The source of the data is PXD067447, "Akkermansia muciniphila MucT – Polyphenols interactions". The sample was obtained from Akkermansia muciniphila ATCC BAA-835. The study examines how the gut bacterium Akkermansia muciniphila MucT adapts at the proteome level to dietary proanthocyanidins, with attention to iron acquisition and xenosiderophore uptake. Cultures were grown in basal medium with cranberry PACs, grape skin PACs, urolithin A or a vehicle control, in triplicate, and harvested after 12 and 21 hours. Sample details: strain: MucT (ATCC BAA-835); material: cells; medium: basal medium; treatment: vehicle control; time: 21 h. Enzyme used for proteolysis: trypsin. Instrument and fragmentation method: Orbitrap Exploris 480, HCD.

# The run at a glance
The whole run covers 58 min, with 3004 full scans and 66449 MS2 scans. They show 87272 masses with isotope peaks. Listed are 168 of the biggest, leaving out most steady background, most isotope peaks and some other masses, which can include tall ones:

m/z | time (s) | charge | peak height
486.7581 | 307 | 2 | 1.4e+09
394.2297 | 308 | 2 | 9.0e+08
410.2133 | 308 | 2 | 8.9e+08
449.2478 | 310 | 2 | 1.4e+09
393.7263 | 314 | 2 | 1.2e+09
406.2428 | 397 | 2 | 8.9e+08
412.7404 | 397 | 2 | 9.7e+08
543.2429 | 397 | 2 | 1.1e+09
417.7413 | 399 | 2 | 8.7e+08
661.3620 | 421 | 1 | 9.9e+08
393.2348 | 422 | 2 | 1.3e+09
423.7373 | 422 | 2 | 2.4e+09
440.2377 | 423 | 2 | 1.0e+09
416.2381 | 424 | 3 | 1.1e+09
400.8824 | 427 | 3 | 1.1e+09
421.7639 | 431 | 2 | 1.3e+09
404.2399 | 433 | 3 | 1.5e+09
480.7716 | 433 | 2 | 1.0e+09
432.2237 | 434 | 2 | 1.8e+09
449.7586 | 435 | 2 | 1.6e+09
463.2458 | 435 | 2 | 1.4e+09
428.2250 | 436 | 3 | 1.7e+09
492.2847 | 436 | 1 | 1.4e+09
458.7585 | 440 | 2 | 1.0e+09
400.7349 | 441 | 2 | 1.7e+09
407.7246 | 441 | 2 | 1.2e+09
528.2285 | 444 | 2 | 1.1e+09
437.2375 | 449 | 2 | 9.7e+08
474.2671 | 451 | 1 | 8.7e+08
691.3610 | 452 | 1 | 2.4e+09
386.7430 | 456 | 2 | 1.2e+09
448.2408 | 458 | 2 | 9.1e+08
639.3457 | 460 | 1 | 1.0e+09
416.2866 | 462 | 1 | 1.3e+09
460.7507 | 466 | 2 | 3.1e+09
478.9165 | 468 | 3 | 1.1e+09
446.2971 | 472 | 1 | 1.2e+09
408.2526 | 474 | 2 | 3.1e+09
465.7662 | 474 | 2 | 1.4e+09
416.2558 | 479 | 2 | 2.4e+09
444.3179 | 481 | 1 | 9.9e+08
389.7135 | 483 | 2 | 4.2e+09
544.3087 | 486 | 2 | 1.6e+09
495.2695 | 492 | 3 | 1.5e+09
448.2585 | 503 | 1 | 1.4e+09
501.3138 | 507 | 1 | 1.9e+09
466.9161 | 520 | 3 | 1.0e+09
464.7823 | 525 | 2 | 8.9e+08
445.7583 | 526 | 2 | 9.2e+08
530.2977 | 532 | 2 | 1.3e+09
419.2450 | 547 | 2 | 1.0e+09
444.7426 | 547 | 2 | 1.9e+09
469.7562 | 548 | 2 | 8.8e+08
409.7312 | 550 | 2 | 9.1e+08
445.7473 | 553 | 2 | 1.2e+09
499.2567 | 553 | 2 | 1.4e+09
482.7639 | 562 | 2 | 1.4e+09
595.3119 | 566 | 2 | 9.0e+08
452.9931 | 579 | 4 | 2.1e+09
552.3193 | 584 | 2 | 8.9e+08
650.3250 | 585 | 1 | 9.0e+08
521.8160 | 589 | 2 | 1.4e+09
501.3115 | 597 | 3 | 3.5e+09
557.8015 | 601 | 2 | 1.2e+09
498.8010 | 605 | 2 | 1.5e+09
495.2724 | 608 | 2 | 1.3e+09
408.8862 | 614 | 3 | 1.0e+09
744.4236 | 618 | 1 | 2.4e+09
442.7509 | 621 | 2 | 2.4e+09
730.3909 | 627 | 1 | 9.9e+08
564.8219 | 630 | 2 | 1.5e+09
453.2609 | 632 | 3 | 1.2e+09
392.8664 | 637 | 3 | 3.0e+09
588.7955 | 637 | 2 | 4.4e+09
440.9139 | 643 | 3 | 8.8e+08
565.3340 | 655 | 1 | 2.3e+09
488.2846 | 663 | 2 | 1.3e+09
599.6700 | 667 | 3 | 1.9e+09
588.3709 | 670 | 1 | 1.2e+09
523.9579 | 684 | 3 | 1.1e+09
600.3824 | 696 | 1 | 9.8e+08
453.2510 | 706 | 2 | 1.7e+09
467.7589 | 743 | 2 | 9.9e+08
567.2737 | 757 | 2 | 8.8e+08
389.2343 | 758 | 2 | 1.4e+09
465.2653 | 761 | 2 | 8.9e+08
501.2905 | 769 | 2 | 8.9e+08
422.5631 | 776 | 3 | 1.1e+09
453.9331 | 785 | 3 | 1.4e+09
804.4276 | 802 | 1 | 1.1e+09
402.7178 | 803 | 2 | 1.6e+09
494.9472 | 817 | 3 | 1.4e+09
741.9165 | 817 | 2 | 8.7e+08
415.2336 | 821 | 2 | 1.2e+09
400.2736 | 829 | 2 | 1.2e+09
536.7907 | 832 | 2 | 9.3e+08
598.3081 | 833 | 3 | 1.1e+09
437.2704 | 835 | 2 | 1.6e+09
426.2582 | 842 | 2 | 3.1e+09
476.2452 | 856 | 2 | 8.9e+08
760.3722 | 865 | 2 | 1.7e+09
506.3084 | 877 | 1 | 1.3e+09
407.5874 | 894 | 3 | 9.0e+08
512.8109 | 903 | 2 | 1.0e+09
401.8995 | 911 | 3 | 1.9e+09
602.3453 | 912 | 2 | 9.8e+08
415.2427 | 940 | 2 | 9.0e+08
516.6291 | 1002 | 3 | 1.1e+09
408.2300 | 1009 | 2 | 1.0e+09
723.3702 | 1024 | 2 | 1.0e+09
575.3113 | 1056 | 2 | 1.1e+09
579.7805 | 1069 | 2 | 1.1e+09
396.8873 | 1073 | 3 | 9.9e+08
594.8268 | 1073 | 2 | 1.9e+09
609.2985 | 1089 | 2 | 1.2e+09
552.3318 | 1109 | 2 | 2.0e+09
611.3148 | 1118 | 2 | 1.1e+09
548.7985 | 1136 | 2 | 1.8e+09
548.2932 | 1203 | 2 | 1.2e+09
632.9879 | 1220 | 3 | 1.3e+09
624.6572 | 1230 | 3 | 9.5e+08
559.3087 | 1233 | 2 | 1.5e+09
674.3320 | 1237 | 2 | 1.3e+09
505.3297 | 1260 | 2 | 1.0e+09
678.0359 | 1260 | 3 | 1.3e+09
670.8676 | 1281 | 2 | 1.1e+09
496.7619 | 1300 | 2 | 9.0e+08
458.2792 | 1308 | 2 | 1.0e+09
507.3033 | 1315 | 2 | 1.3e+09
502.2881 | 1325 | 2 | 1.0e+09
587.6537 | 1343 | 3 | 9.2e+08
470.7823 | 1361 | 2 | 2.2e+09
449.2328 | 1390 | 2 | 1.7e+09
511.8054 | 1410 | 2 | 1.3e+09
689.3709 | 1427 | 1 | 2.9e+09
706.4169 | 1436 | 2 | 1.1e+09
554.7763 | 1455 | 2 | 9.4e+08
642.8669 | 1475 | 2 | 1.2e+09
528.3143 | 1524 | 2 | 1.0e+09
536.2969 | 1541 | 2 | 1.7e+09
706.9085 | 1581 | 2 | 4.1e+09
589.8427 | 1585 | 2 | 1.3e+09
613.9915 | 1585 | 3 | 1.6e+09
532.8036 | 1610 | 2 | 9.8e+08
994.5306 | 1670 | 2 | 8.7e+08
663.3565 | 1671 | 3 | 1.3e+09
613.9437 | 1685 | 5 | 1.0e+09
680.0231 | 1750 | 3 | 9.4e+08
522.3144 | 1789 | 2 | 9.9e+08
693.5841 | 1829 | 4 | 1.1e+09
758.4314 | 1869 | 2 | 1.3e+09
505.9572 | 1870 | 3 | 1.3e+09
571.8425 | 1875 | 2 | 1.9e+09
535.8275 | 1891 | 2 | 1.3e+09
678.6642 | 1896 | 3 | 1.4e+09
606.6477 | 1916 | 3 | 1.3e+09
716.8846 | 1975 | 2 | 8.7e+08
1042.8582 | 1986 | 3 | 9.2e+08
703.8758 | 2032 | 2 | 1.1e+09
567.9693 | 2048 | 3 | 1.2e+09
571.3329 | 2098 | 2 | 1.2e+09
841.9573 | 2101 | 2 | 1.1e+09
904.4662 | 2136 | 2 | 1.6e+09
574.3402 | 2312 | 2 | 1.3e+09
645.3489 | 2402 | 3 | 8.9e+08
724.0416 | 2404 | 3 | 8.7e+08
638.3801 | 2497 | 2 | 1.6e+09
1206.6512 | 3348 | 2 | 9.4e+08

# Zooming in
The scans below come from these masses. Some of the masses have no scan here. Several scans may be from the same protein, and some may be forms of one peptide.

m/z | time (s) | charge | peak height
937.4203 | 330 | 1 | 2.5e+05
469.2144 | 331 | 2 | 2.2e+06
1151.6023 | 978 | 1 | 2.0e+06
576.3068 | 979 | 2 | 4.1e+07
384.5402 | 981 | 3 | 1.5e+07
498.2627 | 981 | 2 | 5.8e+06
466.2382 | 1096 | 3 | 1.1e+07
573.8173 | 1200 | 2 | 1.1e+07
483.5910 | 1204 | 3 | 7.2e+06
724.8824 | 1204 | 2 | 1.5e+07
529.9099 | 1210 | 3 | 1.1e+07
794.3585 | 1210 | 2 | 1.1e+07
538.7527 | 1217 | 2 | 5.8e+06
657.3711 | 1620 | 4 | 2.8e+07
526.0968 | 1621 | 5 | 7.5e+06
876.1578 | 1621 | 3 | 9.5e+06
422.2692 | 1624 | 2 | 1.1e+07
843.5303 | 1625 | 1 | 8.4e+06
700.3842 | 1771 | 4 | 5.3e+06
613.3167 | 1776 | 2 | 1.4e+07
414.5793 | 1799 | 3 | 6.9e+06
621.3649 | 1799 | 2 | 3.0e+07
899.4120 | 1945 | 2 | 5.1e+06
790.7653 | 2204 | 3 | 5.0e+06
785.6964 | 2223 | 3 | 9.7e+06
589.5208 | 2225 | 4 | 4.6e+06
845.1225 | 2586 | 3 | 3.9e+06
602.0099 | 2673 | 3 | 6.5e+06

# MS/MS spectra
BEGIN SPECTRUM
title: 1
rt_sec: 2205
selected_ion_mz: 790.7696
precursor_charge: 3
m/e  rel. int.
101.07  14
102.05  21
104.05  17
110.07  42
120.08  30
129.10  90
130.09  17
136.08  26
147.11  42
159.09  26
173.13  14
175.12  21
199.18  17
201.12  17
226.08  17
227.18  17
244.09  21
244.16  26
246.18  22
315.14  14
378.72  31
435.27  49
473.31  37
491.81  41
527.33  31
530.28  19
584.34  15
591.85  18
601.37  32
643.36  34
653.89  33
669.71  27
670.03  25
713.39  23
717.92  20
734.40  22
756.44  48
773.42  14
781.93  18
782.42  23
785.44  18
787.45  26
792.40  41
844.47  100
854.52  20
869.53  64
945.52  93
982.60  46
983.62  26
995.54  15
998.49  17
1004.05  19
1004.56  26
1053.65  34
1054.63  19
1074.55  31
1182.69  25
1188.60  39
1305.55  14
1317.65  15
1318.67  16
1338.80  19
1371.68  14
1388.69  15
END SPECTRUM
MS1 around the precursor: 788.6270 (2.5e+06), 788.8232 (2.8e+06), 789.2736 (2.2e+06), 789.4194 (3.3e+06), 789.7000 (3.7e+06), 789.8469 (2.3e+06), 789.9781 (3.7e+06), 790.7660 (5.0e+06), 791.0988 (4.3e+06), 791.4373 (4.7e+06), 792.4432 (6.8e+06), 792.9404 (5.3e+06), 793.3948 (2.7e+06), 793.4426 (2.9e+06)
Fragment annotation: [(147.11, "y1"), (246.18, "y2"), (473.31, "y4"), (601.37, "y5"), (787.45, "y6"), (844.47, "y7"), (945.52, "y8"), (1074.55, "y9"), (1188.60, "y10"), (1317.65, "y11"), (1388.69, "y12"), (530.28, "b4"), (643.36, "b5"), (756.44, "b6"), (378.72, "b6++"), (869.53, "b7"), (435.27, "b7++"), (982.60, "b8"), (491.81, "b8++"), (1053.65, "b9"), (527.33, "b9++"), (1182.69, "b10"), (591.85, "b10++"), (713.39, "b12++"), (129.10, "y1-H2O"), (130.09, "y1-NH3"), (584.34, "y5-NH3"), (1371.68, "y12-NH3"), (199.18, "internal LL-CO"), (226.08, "internal EN-H2O"), (227.18, "internal LL"), (244.09, "internal EN"), (101.07, "imm. Q"), (102.05, "imm. E"), (110.07, "imm. H"), (136.08, "imm. Y"), (159.09, "imm. W")]
ID: KYTHLLLLAENETGWQNLVK, very high
Source protein: DNA polymerase III subunit alpha (Amuc_0374, B2UNA1)

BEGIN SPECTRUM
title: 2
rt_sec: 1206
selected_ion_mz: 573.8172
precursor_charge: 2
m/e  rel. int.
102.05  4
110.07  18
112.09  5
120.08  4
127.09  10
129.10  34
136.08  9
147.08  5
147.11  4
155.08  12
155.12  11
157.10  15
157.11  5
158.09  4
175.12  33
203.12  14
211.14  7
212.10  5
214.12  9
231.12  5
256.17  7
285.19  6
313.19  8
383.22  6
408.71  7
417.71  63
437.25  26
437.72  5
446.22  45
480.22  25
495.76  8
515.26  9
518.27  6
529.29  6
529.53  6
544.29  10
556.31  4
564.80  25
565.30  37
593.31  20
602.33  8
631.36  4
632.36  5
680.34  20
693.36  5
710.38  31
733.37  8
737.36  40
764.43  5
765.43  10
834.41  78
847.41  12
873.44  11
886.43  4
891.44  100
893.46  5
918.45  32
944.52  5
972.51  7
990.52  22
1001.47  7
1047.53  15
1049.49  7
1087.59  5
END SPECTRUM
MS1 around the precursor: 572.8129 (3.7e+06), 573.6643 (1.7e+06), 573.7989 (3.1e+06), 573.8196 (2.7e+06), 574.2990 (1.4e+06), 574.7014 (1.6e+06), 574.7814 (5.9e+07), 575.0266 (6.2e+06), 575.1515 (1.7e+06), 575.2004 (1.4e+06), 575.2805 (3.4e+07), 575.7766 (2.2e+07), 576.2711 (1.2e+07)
Fragment annotation: [(175.12, "y1"), (437.25, "y3"), (764.43, "y6"), (893.46, "y7"), (990.52, "y8"), (495.76, "y8++"), (710.38, "b6"), (873.44, "b7"), (972.51, "b8"), (158.09, "y1-NH3"), (693.36, "b6-NH3"), (564.80, "precursor-H2O++"), (565.30, "precursor-NH3++"), (102.05, "imm. E"), (112.09, "imm. R-NH3"), (136.08, "imm. Y")]
ID: RPEVIDYVR, very high
Source protein: DNA polymerase III subunit alpha (Amuc_0374, B2UNA1)
Probable second peptide in the scan: VGVGPGSICTTR (2+, m/z 573.80): b2 157.10, b3 256.17, b4 313.19, y4 480.22, y5 593.31, y6 680.34, y7 737.36, y8 834.41, y9 891.44, y11 1047.53

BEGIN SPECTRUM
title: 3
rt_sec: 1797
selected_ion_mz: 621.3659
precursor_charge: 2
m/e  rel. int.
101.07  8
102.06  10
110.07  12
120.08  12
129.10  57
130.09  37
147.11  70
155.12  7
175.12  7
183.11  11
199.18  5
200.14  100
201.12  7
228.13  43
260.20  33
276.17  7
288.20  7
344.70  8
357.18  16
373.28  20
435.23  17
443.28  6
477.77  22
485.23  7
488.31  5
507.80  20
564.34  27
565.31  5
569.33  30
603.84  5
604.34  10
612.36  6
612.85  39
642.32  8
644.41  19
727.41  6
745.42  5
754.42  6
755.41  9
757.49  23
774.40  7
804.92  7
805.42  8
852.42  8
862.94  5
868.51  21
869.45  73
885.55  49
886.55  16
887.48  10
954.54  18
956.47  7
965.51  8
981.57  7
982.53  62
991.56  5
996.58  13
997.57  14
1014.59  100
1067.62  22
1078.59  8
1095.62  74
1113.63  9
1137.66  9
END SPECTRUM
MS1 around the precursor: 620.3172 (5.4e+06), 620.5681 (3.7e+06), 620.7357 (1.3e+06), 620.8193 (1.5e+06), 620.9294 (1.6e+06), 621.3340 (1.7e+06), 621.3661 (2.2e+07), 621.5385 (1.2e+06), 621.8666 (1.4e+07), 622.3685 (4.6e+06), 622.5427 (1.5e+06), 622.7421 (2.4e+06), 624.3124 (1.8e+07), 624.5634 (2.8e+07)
Fragment annotation: [(147.11, "y1"), (260.20, "y2"), (373.28, "y3"), (488.31, "y4"), (644.41, "y5"), (757.49, "y6"), (885.55, "y7"), (443.28, "y7++"), (1014.59, "y8"), (507.80, "y8++"), (564.34, "y9++"), (228.13, "b2"), (357.18, "b3"), (485.23, "b4"), (754.42, "b6"), (869.45, "b7"), (435.23, "b7++"), (982.53, "b8"), (1095.62, "b9"), (129.10, "y1-H2O"), (130.09, "y1-NH3"), (996.58, "y8-H2O"), (997.57, "y8-NH3"), (852.42, "b7-NH3"), (965.51, "b8-NH3"), (1078.59, "b9-NH3"), (200.14, "a2"), (954.54, "a8"), (1067.62, "a9"), (612.36, "precursor-H2O++"), (612.85, "precursor-NH3++"), (101.07, "imm. Q"), (102.06, "imm. E")]
ID: NLEQIRDILK, very high
Source protein: DNA polymerase III subunit alpha (Amuc_0374, B2UNA1)

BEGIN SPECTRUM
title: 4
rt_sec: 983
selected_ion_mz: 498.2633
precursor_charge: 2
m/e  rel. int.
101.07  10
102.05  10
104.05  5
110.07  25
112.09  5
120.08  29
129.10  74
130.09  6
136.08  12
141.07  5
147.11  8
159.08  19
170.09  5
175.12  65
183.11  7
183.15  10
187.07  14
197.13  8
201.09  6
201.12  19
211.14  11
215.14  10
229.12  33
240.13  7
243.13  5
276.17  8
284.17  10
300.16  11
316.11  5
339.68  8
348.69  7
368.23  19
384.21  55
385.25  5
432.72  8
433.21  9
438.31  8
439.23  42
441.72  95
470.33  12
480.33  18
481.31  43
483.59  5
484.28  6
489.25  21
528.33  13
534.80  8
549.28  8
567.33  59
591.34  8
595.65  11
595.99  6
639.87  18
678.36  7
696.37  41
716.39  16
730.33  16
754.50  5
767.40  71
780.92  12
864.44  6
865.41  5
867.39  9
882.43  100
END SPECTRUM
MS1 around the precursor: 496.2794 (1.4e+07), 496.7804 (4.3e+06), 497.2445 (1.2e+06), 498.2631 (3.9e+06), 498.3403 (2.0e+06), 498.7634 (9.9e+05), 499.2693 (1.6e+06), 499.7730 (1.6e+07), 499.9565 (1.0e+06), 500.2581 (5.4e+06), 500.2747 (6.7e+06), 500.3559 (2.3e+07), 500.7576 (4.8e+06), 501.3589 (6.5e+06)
Fragment annotation: [(175.12, "y1"), (276.17, "y2"), (439.23, "y3"), (567.33, "y4"), (284.17, "y4++"), (696.37, "y5"), (348.69, "y5++"), (767.40, "y6"), (384.21, "y6++"), (882.43, "y7"), (441.72, "y7++"), (229.12, "b2"), (300.16, "b3"), (678.36, "y5-H2O"), (339.68, "y5-H2O++"), (865.41, "y7-NH3"), (432.72, "y7-H2O++"), (433.21, "y7-NH3++"), (201.12, "a2"), (489.25, "precursor-H2O++"), (159.08, "internal DA-CO"), (187.07, "internal DA"), (201.09, "internal AE"), (316.11, "internal DAE"), (102.05, "imm. E"), (112.09, "imm. R-NH3"), (136.08, "imm. Y")]
ID: IDAEKYTR, very high
Source protein: DNA polymerase III subunit alpha (Amuc_0374, B2UNA1)

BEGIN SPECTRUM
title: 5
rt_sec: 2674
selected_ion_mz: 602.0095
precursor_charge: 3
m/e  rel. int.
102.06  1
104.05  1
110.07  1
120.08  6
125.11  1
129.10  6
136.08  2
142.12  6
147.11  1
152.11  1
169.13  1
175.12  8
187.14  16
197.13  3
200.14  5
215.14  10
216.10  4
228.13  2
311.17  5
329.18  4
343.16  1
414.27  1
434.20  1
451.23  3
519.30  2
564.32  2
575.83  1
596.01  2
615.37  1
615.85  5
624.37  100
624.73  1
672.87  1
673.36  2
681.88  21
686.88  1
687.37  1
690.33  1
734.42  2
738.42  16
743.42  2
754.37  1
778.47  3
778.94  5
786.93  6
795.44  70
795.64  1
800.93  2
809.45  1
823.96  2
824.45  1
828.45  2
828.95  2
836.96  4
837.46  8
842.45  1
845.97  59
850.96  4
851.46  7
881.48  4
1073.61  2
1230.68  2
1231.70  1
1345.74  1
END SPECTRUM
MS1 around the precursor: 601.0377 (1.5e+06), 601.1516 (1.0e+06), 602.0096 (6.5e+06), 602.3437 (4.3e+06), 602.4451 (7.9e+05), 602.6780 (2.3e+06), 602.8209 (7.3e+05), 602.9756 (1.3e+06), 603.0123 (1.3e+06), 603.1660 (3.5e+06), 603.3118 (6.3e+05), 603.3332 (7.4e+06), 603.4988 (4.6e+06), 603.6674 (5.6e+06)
Fragment annotation: [(175.12, "y1"), (451.23, "y3"), (564.32, "y4"), (734.42, "y6"), (881.48, "y7"), (519.30, "y8++"), (575.83, "y9++"), (624.37, "y10++"), (681.88, "y11++"), (738.42, "y12++"), (795.44, "y13++"), (845.97, "y14++"), (215.14, "b2"), (329.18, "b3"), (434.20, "y3-NH3"), (615.85, "y10-NH3++"), (672.87, "y11-H2O++"), (673.36, "y11-NH3++"), (786.93, "y13-NH3++"), (836.96, "y14-H2O++"), (837.46, "y14-NH3++"), (197.13, "b2-H2O"), (311.17, "b3-H2O"), (187.14, "a2"), (596.01, "precursor-H2O+++"), (200.14, "internal NI-CO"), (216.10, "internal TN"), (228.13, "internal NI"), (343.16, "internal NID"), (102.06, "imm. E"), (120.08, "imm. F")]
ID: ITNIDPLRFGLIFER, very high
Source protein: DNA polymerase III subunit alpha (Amuc_0374, B2UNA1)

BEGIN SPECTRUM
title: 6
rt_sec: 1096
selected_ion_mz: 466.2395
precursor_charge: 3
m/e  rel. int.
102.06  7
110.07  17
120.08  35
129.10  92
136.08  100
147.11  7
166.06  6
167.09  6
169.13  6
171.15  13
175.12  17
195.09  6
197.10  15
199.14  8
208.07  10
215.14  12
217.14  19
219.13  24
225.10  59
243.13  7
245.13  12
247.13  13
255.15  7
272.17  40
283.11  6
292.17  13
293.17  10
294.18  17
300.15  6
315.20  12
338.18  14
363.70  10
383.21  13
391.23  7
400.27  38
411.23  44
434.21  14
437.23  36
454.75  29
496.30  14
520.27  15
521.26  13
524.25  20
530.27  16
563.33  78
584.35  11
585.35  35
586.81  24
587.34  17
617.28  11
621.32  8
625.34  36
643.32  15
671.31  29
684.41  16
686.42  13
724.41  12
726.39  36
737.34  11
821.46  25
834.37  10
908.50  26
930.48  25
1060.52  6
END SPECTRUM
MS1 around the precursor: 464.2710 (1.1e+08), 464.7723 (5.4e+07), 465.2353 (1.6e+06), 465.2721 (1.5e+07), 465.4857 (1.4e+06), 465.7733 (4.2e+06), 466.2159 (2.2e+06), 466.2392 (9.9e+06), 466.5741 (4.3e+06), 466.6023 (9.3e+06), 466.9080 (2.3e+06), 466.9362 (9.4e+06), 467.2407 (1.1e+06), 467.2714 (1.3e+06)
Fragment annotation: [(175.12, "y1"), (272.17, "y2"), (400.27, "y3"), (563.33, "y4"), (726.39, "y5"), (363.70, "y5++"), (930.48, "y7"), (530.27, "y8++"), (586.81, "y9++"), (437.23, "y10+++"), (225.10, "b2"), (338.18, "b3"), (524.25, "b5"), (671.31, "b6"), (834.37, "b7"), (255.15, "y2-NH3"), (521.26, "y8-H2O++"), (197.10, "a2"), (643.32, "a6"), (215.14, "internal LE-CO"), (243.13, "internal LE"), (300.15, "internal LEG"), (102.06, "imm. E"), (110.07, "imm. H"), (120.08, "imm. F"), (136.08, "imm. Y")]
ID: SHLEGFYYKPR, very high
Source protein: DNA polymerase III subunit alpha (Amuc_0374, B2UNA1)
Probable second peptide in the scan: YKVVSPVELHAR (3+, m/z 466.60): b2 292.17, y3 383.21, b3 391.23, y4 496.30, y5 625.34, y6 724.41, y7 821.46

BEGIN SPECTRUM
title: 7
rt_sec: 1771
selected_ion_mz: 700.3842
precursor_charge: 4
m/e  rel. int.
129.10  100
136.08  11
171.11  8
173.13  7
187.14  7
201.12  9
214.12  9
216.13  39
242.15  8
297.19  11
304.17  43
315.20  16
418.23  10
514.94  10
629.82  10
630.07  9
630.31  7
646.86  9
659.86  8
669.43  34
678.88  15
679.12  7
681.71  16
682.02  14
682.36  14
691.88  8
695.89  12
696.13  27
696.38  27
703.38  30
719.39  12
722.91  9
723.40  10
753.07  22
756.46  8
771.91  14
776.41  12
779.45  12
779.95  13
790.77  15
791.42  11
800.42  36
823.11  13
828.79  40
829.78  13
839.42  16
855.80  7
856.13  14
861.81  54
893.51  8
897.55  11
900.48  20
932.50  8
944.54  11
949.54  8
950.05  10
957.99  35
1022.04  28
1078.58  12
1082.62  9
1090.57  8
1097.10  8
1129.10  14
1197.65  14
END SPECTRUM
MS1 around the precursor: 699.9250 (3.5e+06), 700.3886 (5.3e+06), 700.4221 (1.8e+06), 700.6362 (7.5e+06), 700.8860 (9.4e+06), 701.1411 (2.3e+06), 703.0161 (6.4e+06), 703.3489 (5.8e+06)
Fragment annotation: [(304.17, "y4++"), (418.23, "y6++"), (659.86, "y10++"), (703.38, "y11++"), (771.91, "y12++"), (514.94, "y12+++"), (800.42, "y13++"), (900.48, "y15++"), (957.99, "y16++"), (1022.04, "y17++"), (1078.58, "y18++"), (719.39, "y18+++"), (1129.10, "y19++"), (753.07, "y19+++"), (790.77, "y20+++"), (861.81, "y22+++"), (216.13, "b2"), (315.20, "b3"), (756.46, "b7"), (297.19, "b3-H2O"), (695.89, "precursor-H2O++++"), (696.13, "precursor-NH3++++"), (171.11, "internal LG"), (173.13, "internal SL-CO"), (201.12, "internal SL"), (214.12, "internal VN"), (242.15, "internal QI"), (696.38, "precursor-NH3++++ 13C")]
ID: SKVNLTIKDSLGHSQILELDERFR, very high
Source protein: DNA polymerase III subunit alpha (Amuc_0374, B2UNA1)

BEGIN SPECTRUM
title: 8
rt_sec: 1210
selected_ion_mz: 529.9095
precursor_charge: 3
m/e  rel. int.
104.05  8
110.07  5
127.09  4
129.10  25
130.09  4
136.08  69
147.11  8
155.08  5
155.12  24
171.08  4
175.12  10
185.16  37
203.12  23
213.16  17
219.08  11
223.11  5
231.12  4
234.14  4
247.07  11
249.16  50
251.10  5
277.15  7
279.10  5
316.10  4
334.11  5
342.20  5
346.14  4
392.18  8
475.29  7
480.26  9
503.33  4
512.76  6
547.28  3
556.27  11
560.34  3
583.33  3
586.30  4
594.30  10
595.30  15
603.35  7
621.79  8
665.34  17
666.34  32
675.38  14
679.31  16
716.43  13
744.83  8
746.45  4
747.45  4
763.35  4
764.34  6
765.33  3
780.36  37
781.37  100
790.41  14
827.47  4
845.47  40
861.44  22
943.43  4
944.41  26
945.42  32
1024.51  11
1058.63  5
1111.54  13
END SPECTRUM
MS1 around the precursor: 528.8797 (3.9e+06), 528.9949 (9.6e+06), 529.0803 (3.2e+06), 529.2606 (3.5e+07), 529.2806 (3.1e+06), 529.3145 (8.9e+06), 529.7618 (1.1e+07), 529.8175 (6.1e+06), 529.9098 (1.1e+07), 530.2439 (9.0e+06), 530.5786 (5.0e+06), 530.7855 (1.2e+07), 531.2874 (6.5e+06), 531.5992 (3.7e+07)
Fragment annotation: [(147.11, "y1"), (234.14, "y2"), (503.33, "y4"), (675.38, "y6"), (790.41, "y7"), (861.44, "y8"), (1024.51, "y9"), (512.76, "y9++"), (1111.54, "y10"), (556.27, "y10++"), (621.79, "y11++"), (679.31, "y12++"), (744.83, "y13++"), (231.12, "b2"), (346.14, "b3"), (129.10, "y1-H2O"), (130.09, "y1-NH3"), (203.12, "a2"), (316.10, "internal DMS-H2O"), (334.11, "internal DMS"), (104.05, "imm. M"), (136.08, "imm. Y")]
ID: VMDMSYADGDRISK, very high
Source protein: DNA polymerase III subunit alpha (Amuc_0374, B2UNA1)
Probable second peptide in the scan: LYDANGFTR (2+, m/z 528.76): y1 175.12, b2 277.15, b3 392.18, y4 480.26, y5 594.30, y6 665.34, y7 780.36, y8 943.43

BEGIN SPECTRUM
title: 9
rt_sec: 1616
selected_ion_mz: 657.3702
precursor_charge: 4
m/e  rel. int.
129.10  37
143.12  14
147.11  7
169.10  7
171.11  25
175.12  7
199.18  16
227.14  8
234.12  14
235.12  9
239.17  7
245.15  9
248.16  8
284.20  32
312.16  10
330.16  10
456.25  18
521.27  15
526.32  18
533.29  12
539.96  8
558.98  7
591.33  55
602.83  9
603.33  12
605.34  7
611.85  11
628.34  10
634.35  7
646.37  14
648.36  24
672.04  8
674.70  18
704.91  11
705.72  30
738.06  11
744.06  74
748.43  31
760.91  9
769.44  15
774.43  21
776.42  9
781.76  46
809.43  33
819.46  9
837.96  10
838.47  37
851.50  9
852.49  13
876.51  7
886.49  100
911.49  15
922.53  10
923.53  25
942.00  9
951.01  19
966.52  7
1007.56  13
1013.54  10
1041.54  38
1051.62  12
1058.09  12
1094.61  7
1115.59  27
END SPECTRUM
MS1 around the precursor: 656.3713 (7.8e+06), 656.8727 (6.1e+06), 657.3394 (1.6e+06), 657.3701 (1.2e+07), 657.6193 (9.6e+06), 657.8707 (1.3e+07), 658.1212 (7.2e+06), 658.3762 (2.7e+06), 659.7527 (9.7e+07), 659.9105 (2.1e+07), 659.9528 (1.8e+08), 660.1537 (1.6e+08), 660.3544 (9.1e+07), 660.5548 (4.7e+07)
Fragment annotation: [(175.12, "y1"), (533.29, "y5"), (646.37, "y6"), (774.43, "y7"), (911.49, "y8"), (456.25, "y8++"), (704.91, "y12++"), (769.44, "y13++"), (837.96, "y14++"), (558.98, "y14+++"), (886.49, "y15++"), (591.33, "y15+++"), (951.01, "y16++"), (634.35, "y16+++"), (1007.56, "y17++"), (672.04, "y17+++"), (1058.09, "y18++"), (705.72, "y18+++"), (1115.59, "y19++"), (744.06, "y19+++"), (781.76, "y20+++"), (819.46, "y21+++"), (838.47, "y22+++"), (171.11, "b2"), (284.20, "b3"), (760.91, "y13-NH3++"), (942.00, "y16-H2O++"), (143.12, "a2"), (312.16, "internal IDT-H2O"), (330.16, "internal IDT"), (605.34, "internal PHELK")]
ID: IGLIDTLEPHELKQKHQIAGMVR, very high
Source protein: DNA polymerase III subunit alpha (Amuc_0374, B2UNA1)

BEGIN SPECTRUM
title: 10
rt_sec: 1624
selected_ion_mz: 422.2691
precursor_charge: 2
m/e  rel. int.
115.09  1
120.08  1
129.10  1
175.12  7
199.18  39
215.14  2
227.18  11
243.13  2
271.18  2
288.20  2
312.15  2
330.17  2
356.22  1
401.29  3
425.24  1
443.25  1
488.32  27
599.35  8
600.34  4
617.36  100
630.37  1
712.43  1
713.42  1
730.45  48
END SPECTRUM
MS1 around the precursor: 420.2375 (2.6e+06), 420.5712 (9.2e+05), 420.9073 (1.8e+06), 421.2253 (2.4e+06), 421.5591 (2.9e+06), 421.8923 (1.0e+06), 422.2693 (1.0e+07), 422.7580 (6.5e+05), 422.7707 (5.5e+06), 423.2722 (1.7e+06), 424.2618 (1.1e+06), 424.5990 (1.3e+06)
Fragment annotation: [(175.12, "y1"), (288.20, "y2"), (401.29, "y3"), (488.32, "y4"), (617.36, "y5"), (730.45, "y6"), (227.18, "b2"), (356.22, "b3"), (443.25, "b4"), (271.18, "y2-NH3"), (599.35, "y5-H2O"), (712.43, "y6-H2O"), (713.42, "y6-NH3"), (425.24, "b4-H2O"), (199.18, "a2"), (215.14, "internal LE-CO"), (243.13, "internal LE"), (312.15, "internal LES-H2O"), (330.17, "internal LES")]
ID: ILESLIR, very high
Source protein: DNA polymerase III subunit alpha (Amuc_0374, B2UNA1)

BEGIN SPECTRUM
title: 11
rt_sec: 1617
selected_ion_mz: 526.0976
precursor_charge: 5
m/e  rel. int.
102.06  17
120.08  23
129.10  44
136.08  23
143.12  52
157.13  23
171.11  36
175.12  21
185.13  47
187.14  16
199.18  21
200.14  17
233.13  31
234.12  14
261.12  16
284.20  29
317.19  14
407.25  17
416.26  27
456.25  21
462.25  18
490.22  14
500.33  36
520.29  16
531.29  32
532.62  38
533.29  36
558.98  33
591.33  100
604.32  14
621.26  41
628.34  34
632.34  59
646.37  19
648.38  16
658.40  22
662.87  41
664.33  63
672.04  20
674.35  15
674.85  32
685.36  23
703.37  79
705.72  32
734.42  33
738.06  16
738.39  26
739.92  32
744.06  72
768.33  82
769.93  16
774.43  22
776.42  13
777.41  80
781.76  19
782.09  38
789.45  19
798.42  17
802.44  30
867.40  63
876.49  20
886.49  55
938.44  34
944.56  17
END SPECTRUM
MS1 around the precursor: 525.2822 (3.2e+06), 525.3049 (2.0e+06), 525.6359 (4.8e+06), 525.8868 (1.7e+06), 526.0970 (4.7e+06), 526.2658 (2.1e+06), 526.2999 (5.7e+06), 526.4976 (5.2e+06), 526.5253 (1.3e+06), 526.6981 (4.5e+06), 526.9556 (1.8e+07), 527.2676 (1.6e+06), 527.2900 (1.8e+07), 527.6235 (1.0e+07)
The same neutral mass as scan 9, at another charge and at about the same time. The peaks in common include that scan's y8++, y14+++, y15++, y15+++, y17+++, y18+++, y19+++ and y20+++.
Fragment annotation: [(175.12, "y1"), (462.25, "y4"), (533.29, "y5"), (646.37, "y6"), (774.43, "y7"), (456.25, "y8++"), (520.29, "y9++"), (558.98, "y14+++"), (886.49, "y15++"), (591.33, "y15+++"), (672.04, "y17+++"), (705.72, "y18+++"), (744.06, "y19+++"), (781.76, "y20+++"), (171.11, "b2"), (284.20, "b3"), (143.12, "a2"), (102.06, "imm. E"), (782.09, "y20+++ 13C")]
ID: IGLIDTLEPHELKQKHQIAGMVR, very high
Source protein: DNA polymerase III subunit alpha (Amuc_0374, B2UNA1)
Probable second peptide in the scan: SGKYDILVATDVAAR (3+, m/z 526.96): y3 317.19, y4 416.26, y5 531.29, y6 632.34, b6 664.33, y7 703.37, b7 777.41, y8 802.44, b8 876.49

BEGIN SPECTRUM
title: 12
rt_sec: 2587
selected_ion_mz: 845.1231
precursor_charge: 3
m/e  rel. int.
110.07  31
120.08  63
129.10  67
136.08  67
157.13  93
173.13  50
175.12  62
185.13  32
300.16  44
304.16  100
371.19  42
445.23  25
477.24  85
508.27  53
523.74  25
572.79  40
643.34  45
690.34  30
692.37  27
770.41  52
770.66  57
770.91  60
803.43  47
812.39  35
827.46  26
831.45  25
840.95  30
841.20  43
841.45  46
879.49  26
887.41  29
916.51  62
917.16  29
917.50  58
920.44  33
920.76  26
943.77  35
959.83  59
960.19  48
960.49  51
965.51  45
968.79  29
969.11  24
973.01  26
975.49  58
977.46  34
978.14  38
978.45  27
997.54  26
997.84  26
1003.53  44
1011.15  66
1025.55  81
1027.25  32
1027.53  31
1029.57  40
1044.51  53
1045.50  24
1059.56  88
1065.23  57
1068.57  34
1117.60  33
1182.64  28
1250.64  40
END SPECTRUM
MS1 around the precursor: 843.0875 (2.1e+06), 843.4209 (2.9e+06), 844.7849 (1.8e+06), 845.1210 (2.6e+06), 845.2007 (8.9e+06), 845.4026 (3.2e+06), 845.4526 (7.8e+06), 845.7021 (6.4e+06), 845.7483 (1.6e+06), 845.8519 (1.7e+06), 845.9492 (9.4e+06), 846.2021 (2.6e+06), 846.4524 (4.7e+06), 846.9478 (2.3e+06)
Fragment annotation: [(690.34, "y5"), (803.43, "y6"), (916.51, "y7"), (973.01, "y17++"), (1117.60, "b11"), (129.10, "y1-H2O"), (136.08, "imm. Y")]
ID: YGLAAIKN[+0.9840]VGEGAMQILLEEREK, very low; else YGLAAIKNVGEGAMQILLEEREK via the M+1 peak, very low
Source protein: DNA polymerase III subunit alpha (Amuc_0374, B2UNA1), if the peptide is right

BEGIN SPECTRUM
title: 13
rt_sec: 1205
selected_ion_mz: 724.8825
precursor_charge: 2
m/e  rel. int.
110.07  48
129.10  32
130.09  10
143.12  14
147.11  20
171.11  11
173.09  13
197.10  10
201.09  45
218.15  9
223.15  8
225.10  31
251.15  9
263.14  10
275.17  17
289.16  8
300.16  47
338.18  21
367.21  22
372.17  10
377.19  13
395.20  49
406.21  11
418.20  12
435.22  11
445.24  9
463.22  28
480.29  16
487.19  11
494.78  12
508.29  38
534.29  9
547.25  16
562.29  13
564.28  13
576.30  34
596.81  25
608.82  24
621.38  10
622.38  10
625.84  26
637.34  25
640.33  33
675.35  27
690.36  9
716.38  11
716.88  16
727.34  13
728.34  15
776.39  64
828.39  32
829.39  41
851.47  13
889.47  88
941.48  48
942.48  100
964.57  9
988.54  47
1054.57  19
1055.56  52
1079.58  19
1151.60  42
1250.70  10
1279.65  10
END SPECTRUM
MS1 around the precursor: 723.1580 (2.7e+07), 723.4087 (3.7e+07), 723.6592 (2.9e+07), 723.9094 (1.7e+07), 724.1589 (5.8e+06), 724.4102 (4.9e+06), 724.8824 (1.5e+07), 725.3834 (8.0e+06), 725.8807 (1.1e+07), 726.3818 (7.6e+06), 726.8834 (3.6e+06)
Fragment annotation: [(147.11, "y1"), (218.15, "y2"), (275.17, "y3"), (406.21, "y4"), (564.28, "y6"), (727.34, "y7"), (828.39, "y8"), (941.48, "y9"), (1054.57, "y10"), (171.11, "b2"), (395.20, "b4"), (508.29, "b5"), (621.38, "b6"), (129.10, "y1-H2O"), (130.09, "y1-NH3"), (377.19, "b4-H2O"), (143.12, "a2"), (367.21, "a4"), (480.29, "a5"), (338.18, "internal SHI"), (435.22, "internal ITYG"), (110.07, "imm. H")]
ID: AVSHIITYGTMGAK, very high
Source protein: DNA polymerase III subunit alpha (Amuc_0374, B2UNA1)
Probable second peptide in the scan: AEVYVLTKEEGGR (2+, m/z 725.88): b2 201.09, y3 289.16, b3 300.16, y4 418.20, b4 463.22, y5 547.25, b5 562.29, y6 675.35, y7 776.39, y8 889.47, y9 988.54, y10 1151.60

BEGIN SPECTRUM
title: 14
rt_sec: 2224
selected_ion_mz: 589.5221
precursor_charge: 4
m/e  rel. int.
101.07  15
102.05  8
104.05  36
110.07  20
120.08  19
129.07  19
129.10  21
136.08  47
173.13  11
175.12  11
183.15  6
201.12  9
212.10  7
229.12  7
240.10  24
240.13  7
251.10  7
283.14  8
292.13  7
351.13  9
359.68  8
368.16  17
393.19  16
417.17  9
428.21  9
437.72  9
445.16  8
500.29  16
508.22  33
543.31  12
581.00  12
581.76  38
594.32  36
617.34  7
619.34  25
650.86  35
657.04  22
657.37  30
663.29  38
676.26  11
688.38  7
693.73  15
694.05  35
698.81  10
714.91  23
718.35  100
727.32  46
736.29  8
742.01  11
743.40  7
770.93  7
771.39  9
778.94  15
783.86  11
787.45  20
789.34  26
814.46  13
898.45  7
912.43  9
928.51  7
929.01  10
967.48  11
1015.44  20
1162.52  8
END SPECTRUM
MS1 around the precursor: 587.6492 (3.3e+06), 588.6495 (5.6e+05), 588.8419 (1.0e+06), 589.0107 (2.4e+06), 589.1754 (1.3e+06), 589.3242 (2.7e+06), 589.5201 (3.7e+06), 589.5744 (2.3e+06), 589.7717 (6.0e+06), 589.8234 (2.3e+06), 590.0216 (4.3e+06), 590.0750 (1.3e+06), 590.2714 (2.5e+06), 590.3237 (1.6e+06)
Fragment annotation: [(175.12, "y1"), (393.19, "y3"), (508.22, "y4"), (718.35, "y6"), (359.68, "y6++"), (428.21, "y7++"), (912.43, "y8"), (1015.44, "y9"), (1162.52, "y10"), (581.76, "y10++"), (663.29, "y11++"), (698.81, "y12++"), (727.32, "y13++"), (783.86, "y14++"), (742.01, "y20+++"), (676.26, "b6"), (789.34, "b7"), (101.07, "internal GA-CO"), (129.07, "internal GA"), (201.12, "internal DL-CO"), (229.12, "internal DL"), (292.13, "internal GAY"), (445.16, "internal FCGH"), (102.05, "imm. E"), (104.05, "imm. M"), (110.07, "imm. H"), (120.08, "imm. F"), (136.08, "imm. Y")]
ID: MGDEKDLLGAYFCGHPLDSMR, very high
Source protein: DNA polymerase III subunit alpha (Amuc_0374, B2UNA1)

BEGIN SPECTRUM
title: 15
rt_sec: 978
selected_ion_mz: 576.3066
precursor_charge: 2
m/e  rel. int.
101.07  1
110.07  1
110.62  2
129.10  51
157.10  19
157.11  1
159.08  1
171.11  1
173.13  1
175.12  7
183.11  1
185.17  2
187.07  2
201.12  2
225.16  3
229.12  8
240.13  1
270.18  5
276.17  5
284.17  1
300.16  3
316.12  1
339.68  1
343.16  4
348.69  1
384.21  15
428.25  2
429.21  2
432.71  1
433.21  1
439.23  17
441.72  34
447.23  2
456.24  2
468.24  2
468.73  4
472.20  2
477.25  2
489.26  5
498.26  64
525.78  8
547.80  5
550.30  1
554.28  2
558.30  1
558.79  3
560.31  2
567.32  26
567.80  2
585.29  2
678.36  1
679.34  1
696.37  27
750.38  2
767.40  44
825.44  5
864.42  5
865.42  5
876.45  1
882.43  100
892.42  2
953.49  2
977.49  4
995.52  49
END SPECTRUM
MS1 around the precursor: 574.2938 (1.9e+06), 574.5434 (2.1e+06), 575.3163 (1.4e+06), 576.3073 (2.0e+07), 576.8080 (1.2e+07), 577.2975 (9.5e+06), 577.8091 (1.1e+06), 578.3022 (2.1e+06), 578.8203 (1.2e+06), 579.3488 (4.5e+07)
Against scan 4, the neutral mass is about 156.09 Da heavier. The two peak together, so the shorter may have broken off the longer in the ion source. Recurring here: that scan's y3, y4, y5, y5++, y6, y6++, y7 and y7++. Shifted by that mass: scan 4's b3 to 456.24 (b5 here).
Fragment annotation: [(175.12, "y1"), (276.17, "y2"), (439.23, "y3"), (567.32, "y4"), (696.37, "y5"), (348.69, "y5++"), (767.40, "y6"), (384.21, "y6++"), (882.43, "y7"), (441.72, "y7++"), (995.52, "y8"), (498.26, "y8++"), (547.80, "y9++"), (157.10, "b2"), (270.18, "b3"), (456.24, "b5"), (585.29, "b6"), (876.45, "b8"), (977.49, "b9"), (550.30, "y4-NH3"), (678.36, "y5-H2O"), (679.34, "y5-NH3"), (339.68, "y5-H2O++"), (750.38, "y6-NH3"), (864.42, "y7-H2O"), (432.71, "y7-H2O++"), (433.21, "y7-NH3++"), (129.10, "a2"), (428.25, "a5"), (567.80, "precursor-NH3++"), (159.08, "internal DA-CO"), (187.07, "internal DA"), (201.12, "internal ID-CO"), (229.12, "internal ID"), (300.16, "internal IDA"), (316.12, "internal DAE")]
ID: GVIDAEKYTR, very high
Source protein: DNA polymerase III subunit alpha (Amuc_0374, B2UNA1)

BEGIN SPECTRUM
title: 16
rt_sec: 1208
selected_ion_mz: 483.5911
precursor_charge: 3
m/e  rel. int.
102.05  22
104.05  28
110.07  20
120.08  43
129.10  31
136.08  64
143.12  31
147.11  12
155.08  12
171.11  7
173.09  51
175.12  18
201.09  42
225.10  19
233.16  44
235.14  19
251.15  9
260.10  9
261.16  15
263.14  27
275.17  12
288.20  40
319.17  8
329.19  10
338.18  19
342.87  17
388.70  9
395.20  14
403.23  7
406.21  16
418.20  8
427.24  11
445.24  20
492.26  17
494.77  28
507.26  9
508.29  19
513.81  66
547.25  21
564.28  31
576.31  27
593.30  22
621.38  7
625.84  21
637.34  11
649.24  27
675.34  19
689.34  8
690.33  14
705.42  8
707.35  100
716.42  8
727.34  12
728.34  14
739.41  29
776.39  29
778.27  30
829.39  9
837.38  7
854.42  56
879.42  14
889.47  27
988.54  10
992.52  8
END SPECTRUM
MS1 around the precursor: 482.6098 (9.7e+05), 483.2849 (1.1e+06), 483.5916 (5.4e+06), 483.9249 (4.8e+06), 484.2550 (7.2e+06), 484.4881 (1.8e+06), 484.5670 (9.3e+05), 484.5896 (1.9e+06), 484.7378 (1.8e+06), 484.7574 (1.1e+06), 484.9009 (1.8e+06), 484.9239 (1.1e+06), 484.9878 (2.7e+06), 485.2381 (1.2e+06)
The same neutral mass as scan 13, at another charge and at about the same time. Recurring here: scan 13's b4, b5, b6, y1, y3, y4, y6 and y7.
Fragment annotation: [(147.11, "y1"), (275.17, "y3"), (406.21, "y4"), (507.26, "y5"), (564.28, "y6"), (727.34, "y7"), (171.11, "b2"), (395.20, "b4"), (508.29, "b5"), (621.38, "b6"), (129.10, "y1-H2O"), (547.25, "y6-NH3"), (143.12, "a2"), (260.10, "internal MGA"), (338.18, "internal SHI"), (104.05, "imm. M"), (110.07, "imm. H"), (136.08, "imm. Y")]
ID: AVSHIITYGTMGAK, very high
Source protein: DNA polymerase III subunit alpha (Amuc_0374, B2UNA1)
Probable second peptide in the scan: AEVYVLTKEEGGR (3+, m/z 484.26): y1 175.12, b2 201.09, y4 418.20, y6 675.34, y7 776.39, y8 889.47, y9 988.54

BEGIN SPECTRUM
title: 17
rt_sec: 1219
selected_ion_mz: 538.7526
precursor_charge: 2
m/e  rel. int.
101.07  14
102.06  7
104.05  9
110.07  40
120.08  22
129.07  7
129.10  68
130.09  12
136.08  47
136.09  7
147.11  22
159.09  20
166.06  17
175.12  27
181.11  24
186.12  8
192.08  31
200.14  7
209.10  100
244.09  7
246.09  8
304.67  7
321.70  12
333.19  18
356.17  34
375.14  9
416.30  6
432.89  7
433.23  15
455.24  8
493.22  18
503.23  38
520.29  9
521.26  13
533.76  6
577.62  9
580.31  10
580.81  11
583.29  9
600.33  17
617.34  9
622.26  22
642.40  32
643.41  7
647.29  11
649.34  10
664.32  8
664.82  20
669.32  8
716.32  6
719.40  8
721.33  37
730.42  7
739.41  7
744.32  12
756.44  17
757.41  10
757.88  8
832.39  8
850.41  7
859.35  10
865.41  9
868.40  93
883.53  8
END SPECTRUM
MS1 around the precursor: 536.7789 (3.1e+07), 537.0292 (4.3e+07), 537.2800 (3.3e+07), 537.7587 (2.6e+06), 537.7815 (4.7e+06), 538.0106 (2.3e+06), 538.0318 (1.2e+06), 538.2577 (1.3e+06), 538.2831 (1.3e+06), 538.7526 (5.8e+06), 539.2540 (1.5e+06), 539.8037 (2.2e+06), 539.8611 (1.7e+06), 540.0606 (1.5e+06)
Fragment annotation: [(147.11, "y1"), (333.19, "y2"), (493.22, "y4"), (622.26, "y5"), (721.33, "y6"), (868.40, "y7"), (503.23, "y8++"), (209.10, "b2"), (356.17, "b3"), (455.24, "b4"), (744.32, "b7"), (129.10, "y1-H2O"), (130.09, "y1-NH3"), (181.11, "a2"), (716.32, "a7"), (102.06, "imm. E"), (110.07, "imm. H"), (120.08, "imm. F"), (159.09, "imm. W")]
ID: AHFVEGCWK, very high
Source protein: DNA polymerase III subunit alpha (Amuc_0374, B2UNA1)
Probable second peptide in the scan: KVQFNLQNPELRK (3+, m/z 538.64): y3 416.30, b5 617.34, y5 642.40, b6 730.42, y6 756.44

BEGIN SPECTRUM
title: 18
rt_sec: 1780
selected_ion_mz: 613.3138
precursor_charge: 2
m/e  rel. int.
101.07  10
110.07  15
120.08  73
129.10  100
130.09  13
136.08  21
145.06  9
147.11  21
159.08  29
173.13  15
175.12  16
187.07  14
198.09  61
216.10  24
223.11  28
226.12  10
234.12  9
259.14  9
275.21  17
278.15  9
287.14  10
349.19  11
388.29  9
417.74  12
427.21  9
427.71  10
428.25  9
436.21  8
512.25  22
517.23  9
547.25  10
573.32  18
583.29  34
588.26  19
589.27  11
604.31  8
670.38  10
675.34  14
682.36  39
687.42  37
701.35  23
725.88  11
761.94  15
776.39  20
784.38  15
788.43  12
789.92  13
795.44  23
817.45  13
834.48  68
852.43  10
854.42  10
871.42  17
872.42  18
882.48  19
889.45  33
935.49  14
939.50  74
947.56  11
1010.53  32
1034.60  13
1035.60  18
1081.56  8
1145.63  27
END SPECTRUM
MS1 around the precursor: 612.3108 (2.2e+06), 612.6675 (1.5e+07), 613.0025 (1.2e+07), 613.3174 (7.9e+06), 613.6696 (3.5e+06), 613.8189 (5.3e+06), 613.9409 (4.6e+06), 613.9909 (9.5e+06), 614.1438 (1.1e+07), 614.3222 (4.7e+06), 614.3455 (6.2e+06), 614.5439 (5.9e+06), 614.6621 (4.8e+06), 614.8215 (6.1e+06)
Fragment annotation: [(147.11, "y1"), (278.15, "y2"), (349.19, "y3"), (512.25, "y4"), (583.29, "y5"), (682.36, "y6"), (795.44, "y7"), (882.48, "y8"), (939.50, "y9"), (1010.53, "y10"), (1081.56, "y11"), (145.06, "b2"), (216.10, "b3"), (287.14, "b4"), (129.10, "y1-H2O"), (130.09, "y1-NH3"), (198.09, "b3-H2O"), (259.14, "a4"), (604.31, "precursor-H2O++"), (136.08, "imm. Y")]
ID: GSAAGSLVAYAMK, very high
Source protein: DNA polymerase III subunit alpha (Amuc_0374, B2UNA1)
Probable second peptide in the scan: DASKDALTSIFNGQIKK (3+, m/z 612.67): b2 187.07, y2 275.21, y3 388.29, b5 517.23, y6 687.42, b7 701.35, y7 834.48, y8 947.56, y9 1034.60

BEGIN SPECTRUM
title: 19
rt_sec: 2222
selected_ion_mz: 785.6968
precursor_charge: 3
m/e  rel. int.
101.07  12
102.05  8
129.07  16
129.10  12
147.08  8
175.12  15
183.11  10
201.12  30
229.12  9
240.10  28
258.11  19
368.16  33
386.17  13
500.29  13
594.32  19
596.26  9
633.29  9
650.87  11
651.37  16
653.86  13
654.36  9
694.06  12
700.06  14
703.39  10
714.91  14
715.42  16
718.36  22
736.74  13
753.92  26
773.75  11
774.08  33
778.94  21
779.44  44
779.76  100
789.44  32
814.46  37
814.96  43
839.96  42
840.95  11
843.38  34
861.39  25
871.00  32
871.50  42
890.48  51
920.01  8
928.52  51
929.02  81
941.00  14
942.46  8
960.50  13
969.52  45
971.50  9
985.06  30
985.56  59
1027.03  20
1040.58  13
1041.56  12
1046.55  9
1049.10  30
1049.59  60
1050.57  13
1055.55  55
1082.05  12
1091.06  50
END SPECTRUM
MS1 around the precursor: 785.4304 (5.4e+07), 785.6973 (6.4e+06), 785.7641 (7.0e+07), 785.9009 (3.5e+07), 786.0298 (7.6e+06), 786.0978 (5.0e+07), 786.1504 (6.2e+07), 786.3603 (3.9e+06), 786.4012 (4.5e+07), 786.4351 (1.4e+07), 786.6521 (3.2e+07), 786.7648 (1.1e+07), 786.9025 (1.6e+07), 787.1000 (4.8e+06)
Fragment annotation: [(175.12, "y1"), (718.36, "y6"), (386.17, "b7-H2O++"), (102.05, "imm. E")]
ID: MGDEKDLLGAYFCGHPLDSMR, low
Source protein: DNA polymerase III subunit alpha (Amuc_0374, B2UNA1), if the peptide is right

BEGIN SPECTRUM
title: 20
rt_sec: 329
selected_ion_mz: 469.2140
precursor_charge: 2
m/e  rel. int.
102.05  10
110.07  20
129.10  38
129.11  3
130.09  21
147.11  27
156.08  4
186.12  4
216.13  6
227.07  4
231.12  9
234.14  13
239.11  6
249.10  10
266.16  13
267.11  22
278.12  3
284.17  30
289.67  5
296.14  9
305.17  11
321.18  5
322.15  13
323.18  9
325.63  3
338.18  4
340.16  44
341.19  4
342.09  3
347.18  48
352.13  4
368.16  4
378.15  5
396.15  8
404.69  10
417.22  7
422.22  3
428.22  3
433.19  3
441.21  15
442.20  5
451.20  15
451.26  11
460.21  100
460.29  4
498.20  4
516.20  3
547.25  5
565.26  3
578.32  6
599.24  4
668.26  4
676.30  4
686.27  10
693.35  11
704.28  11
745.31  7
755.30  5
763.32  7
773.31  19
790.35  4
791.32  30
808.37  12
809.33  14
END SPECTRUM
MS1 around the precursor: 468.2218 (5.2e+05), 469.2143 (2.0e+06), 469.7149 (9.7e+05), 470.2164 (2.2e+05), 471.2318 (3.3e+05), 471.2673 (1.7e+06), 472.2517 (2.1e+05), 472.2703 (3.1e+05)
Fragment annotation: [(147.11, "y1"), (234.14, "y2"), (321.18, "y3"), (422.22, "y4"), (578.32, "y5"), (289.67, "y5++"), (693.35, "y6"), (347.18, "y6++"), (808.37, "y7"), (404.69, "y7++"), (516.20, "b4"), (704.28, "b6"), (791.32, "b7"), (129.10, "y1-H2O"), (130.09, "y1-NH3"), (216.13, "y2-H2O"), (338.18, "y6-H2O++"), (227.07, "b2-H2O"), (342.09, "b3-H2O"), (498.20, "b4-H2O"), (599.24, "b5-H2O"), (686.27, "b6-H2O"), (773.31, "b7-H2O"), (102.05, "a1"), (763.32, "a7"), (460.21, "precursor-H2O++"), (129.11, "imm. R")]
ID: EDDRTSSK, very high
Source protein: DNA polymerase III subunit alpha (Amuc_0374, B2UNA1)

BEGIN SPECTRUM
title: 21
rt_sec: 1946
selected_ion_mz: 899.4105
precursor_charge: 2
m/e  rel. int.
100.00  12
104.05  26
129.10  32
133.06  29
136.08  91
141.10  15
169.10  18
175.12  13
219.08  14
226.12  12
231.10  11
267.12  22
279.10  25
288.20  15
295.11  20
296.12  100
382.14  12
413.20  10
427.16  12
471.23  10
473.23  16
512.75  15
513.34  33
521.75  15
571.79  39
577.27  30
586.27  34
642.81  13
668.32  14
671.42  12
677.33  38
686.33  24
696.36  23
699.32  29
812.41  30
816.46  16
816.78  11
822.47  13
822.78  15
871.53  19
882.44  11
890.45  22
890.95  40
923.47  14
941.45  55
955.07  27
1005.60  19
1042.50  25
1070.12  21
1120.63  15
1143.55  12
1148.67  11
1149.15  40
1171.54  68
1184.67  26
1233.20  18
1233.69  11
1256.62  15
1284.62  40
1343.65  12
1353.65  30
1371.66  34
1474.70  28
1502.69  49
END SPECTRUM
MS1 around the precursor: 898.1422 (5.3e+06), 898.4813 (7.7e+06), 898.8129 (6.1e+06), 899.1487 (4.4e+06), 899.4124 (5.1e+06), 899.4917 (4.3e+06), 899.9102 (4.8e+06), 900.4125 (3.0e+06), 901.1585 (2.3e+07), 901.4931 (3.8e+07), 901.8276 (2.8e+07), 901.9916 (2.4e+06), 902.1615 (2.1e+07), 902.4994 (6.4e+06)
Fragment annotation: [(133.06, "y1"), (296.12, "y2"), (427.16, "y3"), (473.23, "b4"), (699.32, "b6"), (812.41, "b7"), (941.45, "b8"), (471.23, "b8++"), (1042.50, "b9"), (521.75, "b9++"), (1171.54, "b10"), (586.27, "b10++"), (1284.62, "b11"), (642.81, "b11++"), (1371.66, "b12"), (686.33, "b12++"), (1502.69, "b13"), (279.10, "y2-NH3"), (512.75, "b9-H2O++"), (577.27, "b10-H2O++"), (1353.65, "b12-H2O"), (677.33, "b12-H2O++"), (1143.55, "a10"), (1256.62, "a11"), (1343.65, "a12"), (1474.70, "a13"), (219.08, "internal SM"), (231.10, "internal ET"), (267.12, "internal MY-CO"), (295.11, "internal MY"), (382.14, "internal SMY"), (104.05, "imm. M"), (136.08, "imm. Y")]
ID: VNRCPELETELSMYN, very high
Source protein: DNA polymerase III subunit alpha (Amuc_0374, B2UNA1)

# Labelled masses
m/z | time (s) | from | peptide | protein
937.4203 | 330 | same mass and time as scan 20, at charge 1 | EDDRTSSK | DNA polymerase III subunit alpha (B2UNA1)
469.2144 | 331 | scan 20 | EDDRTSSK | DNA polymerase III subunit alpha (B2UNA1)
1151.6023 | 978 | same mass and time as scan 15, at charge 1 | GVIDAEKYTR | DNA polymerase III subunit alpha (B2UNA1)
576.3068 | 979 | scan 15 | GVIDAEKYTR | DNA polymerase III subunit alpha (B2UNA1)
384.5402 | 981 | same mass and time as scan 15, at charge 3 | GVIDAEKYTR | DNA polymerase III subunit alpha (B2UNA1)
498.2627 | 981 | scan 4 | IDAEKYTR | DNA polymerase III subunit alpha (B2UNA1)
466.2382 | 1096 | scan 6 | SHLEGFYYKPR | DNA polymerase III subunit alpha (B2UNA1)
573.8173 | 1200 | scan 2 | RPEVIDYVR | DNA polymerase III subunit alpha (B2UNA1)
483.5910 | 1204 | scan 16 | AVSHIITYGTMGAK | DNA polymerase III subunit alpha (B2UNA1)
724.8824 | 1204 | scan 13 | AVSHIITYGTMGAK | DNA polymerase III subunit alpha (B2UNA1)
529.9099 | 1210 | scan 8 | VMDMSYADGDRISK | DNA polymerase III subunit alpha (B2UNA1)
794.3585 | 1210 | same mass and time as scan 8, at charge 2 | VMDMSYADGDRISK | DNA polymerase III subunit alpha (B2UNA1)
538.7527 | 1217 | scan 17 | AHFVEGCWK | DNA polymerase III subunit alpha (B2UNA1)
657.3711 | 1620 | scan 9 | IGLIDTLEPHELKQKHQIAGMVR | DNA polymerase III subunit alpha (B2UNA1)
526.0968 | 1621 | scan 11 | IGLIDTLEPHELKQKHQIAGMVR | DNA polymerase III subunit alpha (B2UNA1)
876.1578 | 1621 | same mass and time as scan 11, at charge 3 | IGLIDTLEPHELKQKHQIAGMVR | DNA polymerase III subunit alpha (B2UNA1)
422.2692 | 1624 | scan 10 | ILESLIR | DNA polymerase III subunit alpha (B2UNA1)
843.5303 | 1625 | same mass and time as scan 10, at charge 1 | ILESLIR | DNA polymerase III subunit alpha (B2UNA1)
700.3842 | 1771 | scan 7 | SKVNLTIKDSLGHSQILELDERFR | DNA polymerase III subunit alpha (B2UNA1)
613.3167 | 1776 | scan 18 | GSAAGSLVAYAMK | DNA polymerase III subunit alpha (B2UNA1)
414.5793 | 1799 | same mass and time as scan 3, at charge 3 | NLEQIRDILK | DNA polymerase III subunit alpha (B2UNA1)
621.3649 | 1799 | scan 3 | NLEQIRDILK | DNA polymerase III subunit alpha (B2UNA1)
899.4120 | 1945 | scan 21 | VNRCPELETELSMYN | DNA polymerase III subunit alpha (B2UNA1)
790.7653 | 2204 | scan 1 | KYTHLLLLAENETGWQNLVK | DNA polymerase III subunit alpha (B2UNA1)
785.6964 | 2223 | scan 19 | MGDEKDLLGAYFCGHPLDSMR (uncertain) | DNA polymerase III subunit alpha (B2UNA1), if the peptide is right
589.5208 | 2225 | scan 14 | MGDEKDLLGAYFCGHPLDSMR | DNA polymerase III subunit alpha (B2UNA1)
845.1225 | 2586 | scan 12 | YGLAAIKN[+0.9840]VGEGAMQILLEEREK (only a guess) | DNA polymerase III subunit alpha (B2UNA1), if the peptide is right
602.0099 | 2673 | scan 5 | ITNIDPLRFGLIFER | DNA polymerase III subunit alpha (B2UNA1)

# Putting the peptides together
- Scans 1, 2, 3, 4, 5, 6, 7, 8, 9, 10, 11, 13, 14, 15, 16, 17, 18, 20 and 21: 17 peptides of DNA polymerase III subunit alpha (Amuc_0374, B2UNA1). These scans cover residues 105-124, 129-139, 385-412, 433-441, 448-461, 470-483, 738-746, 895-901, 965-1018, 1076-1083, 1121-1130 and 1136-1174 of its 1174 residues. Scans 12 and 19 may belong here too.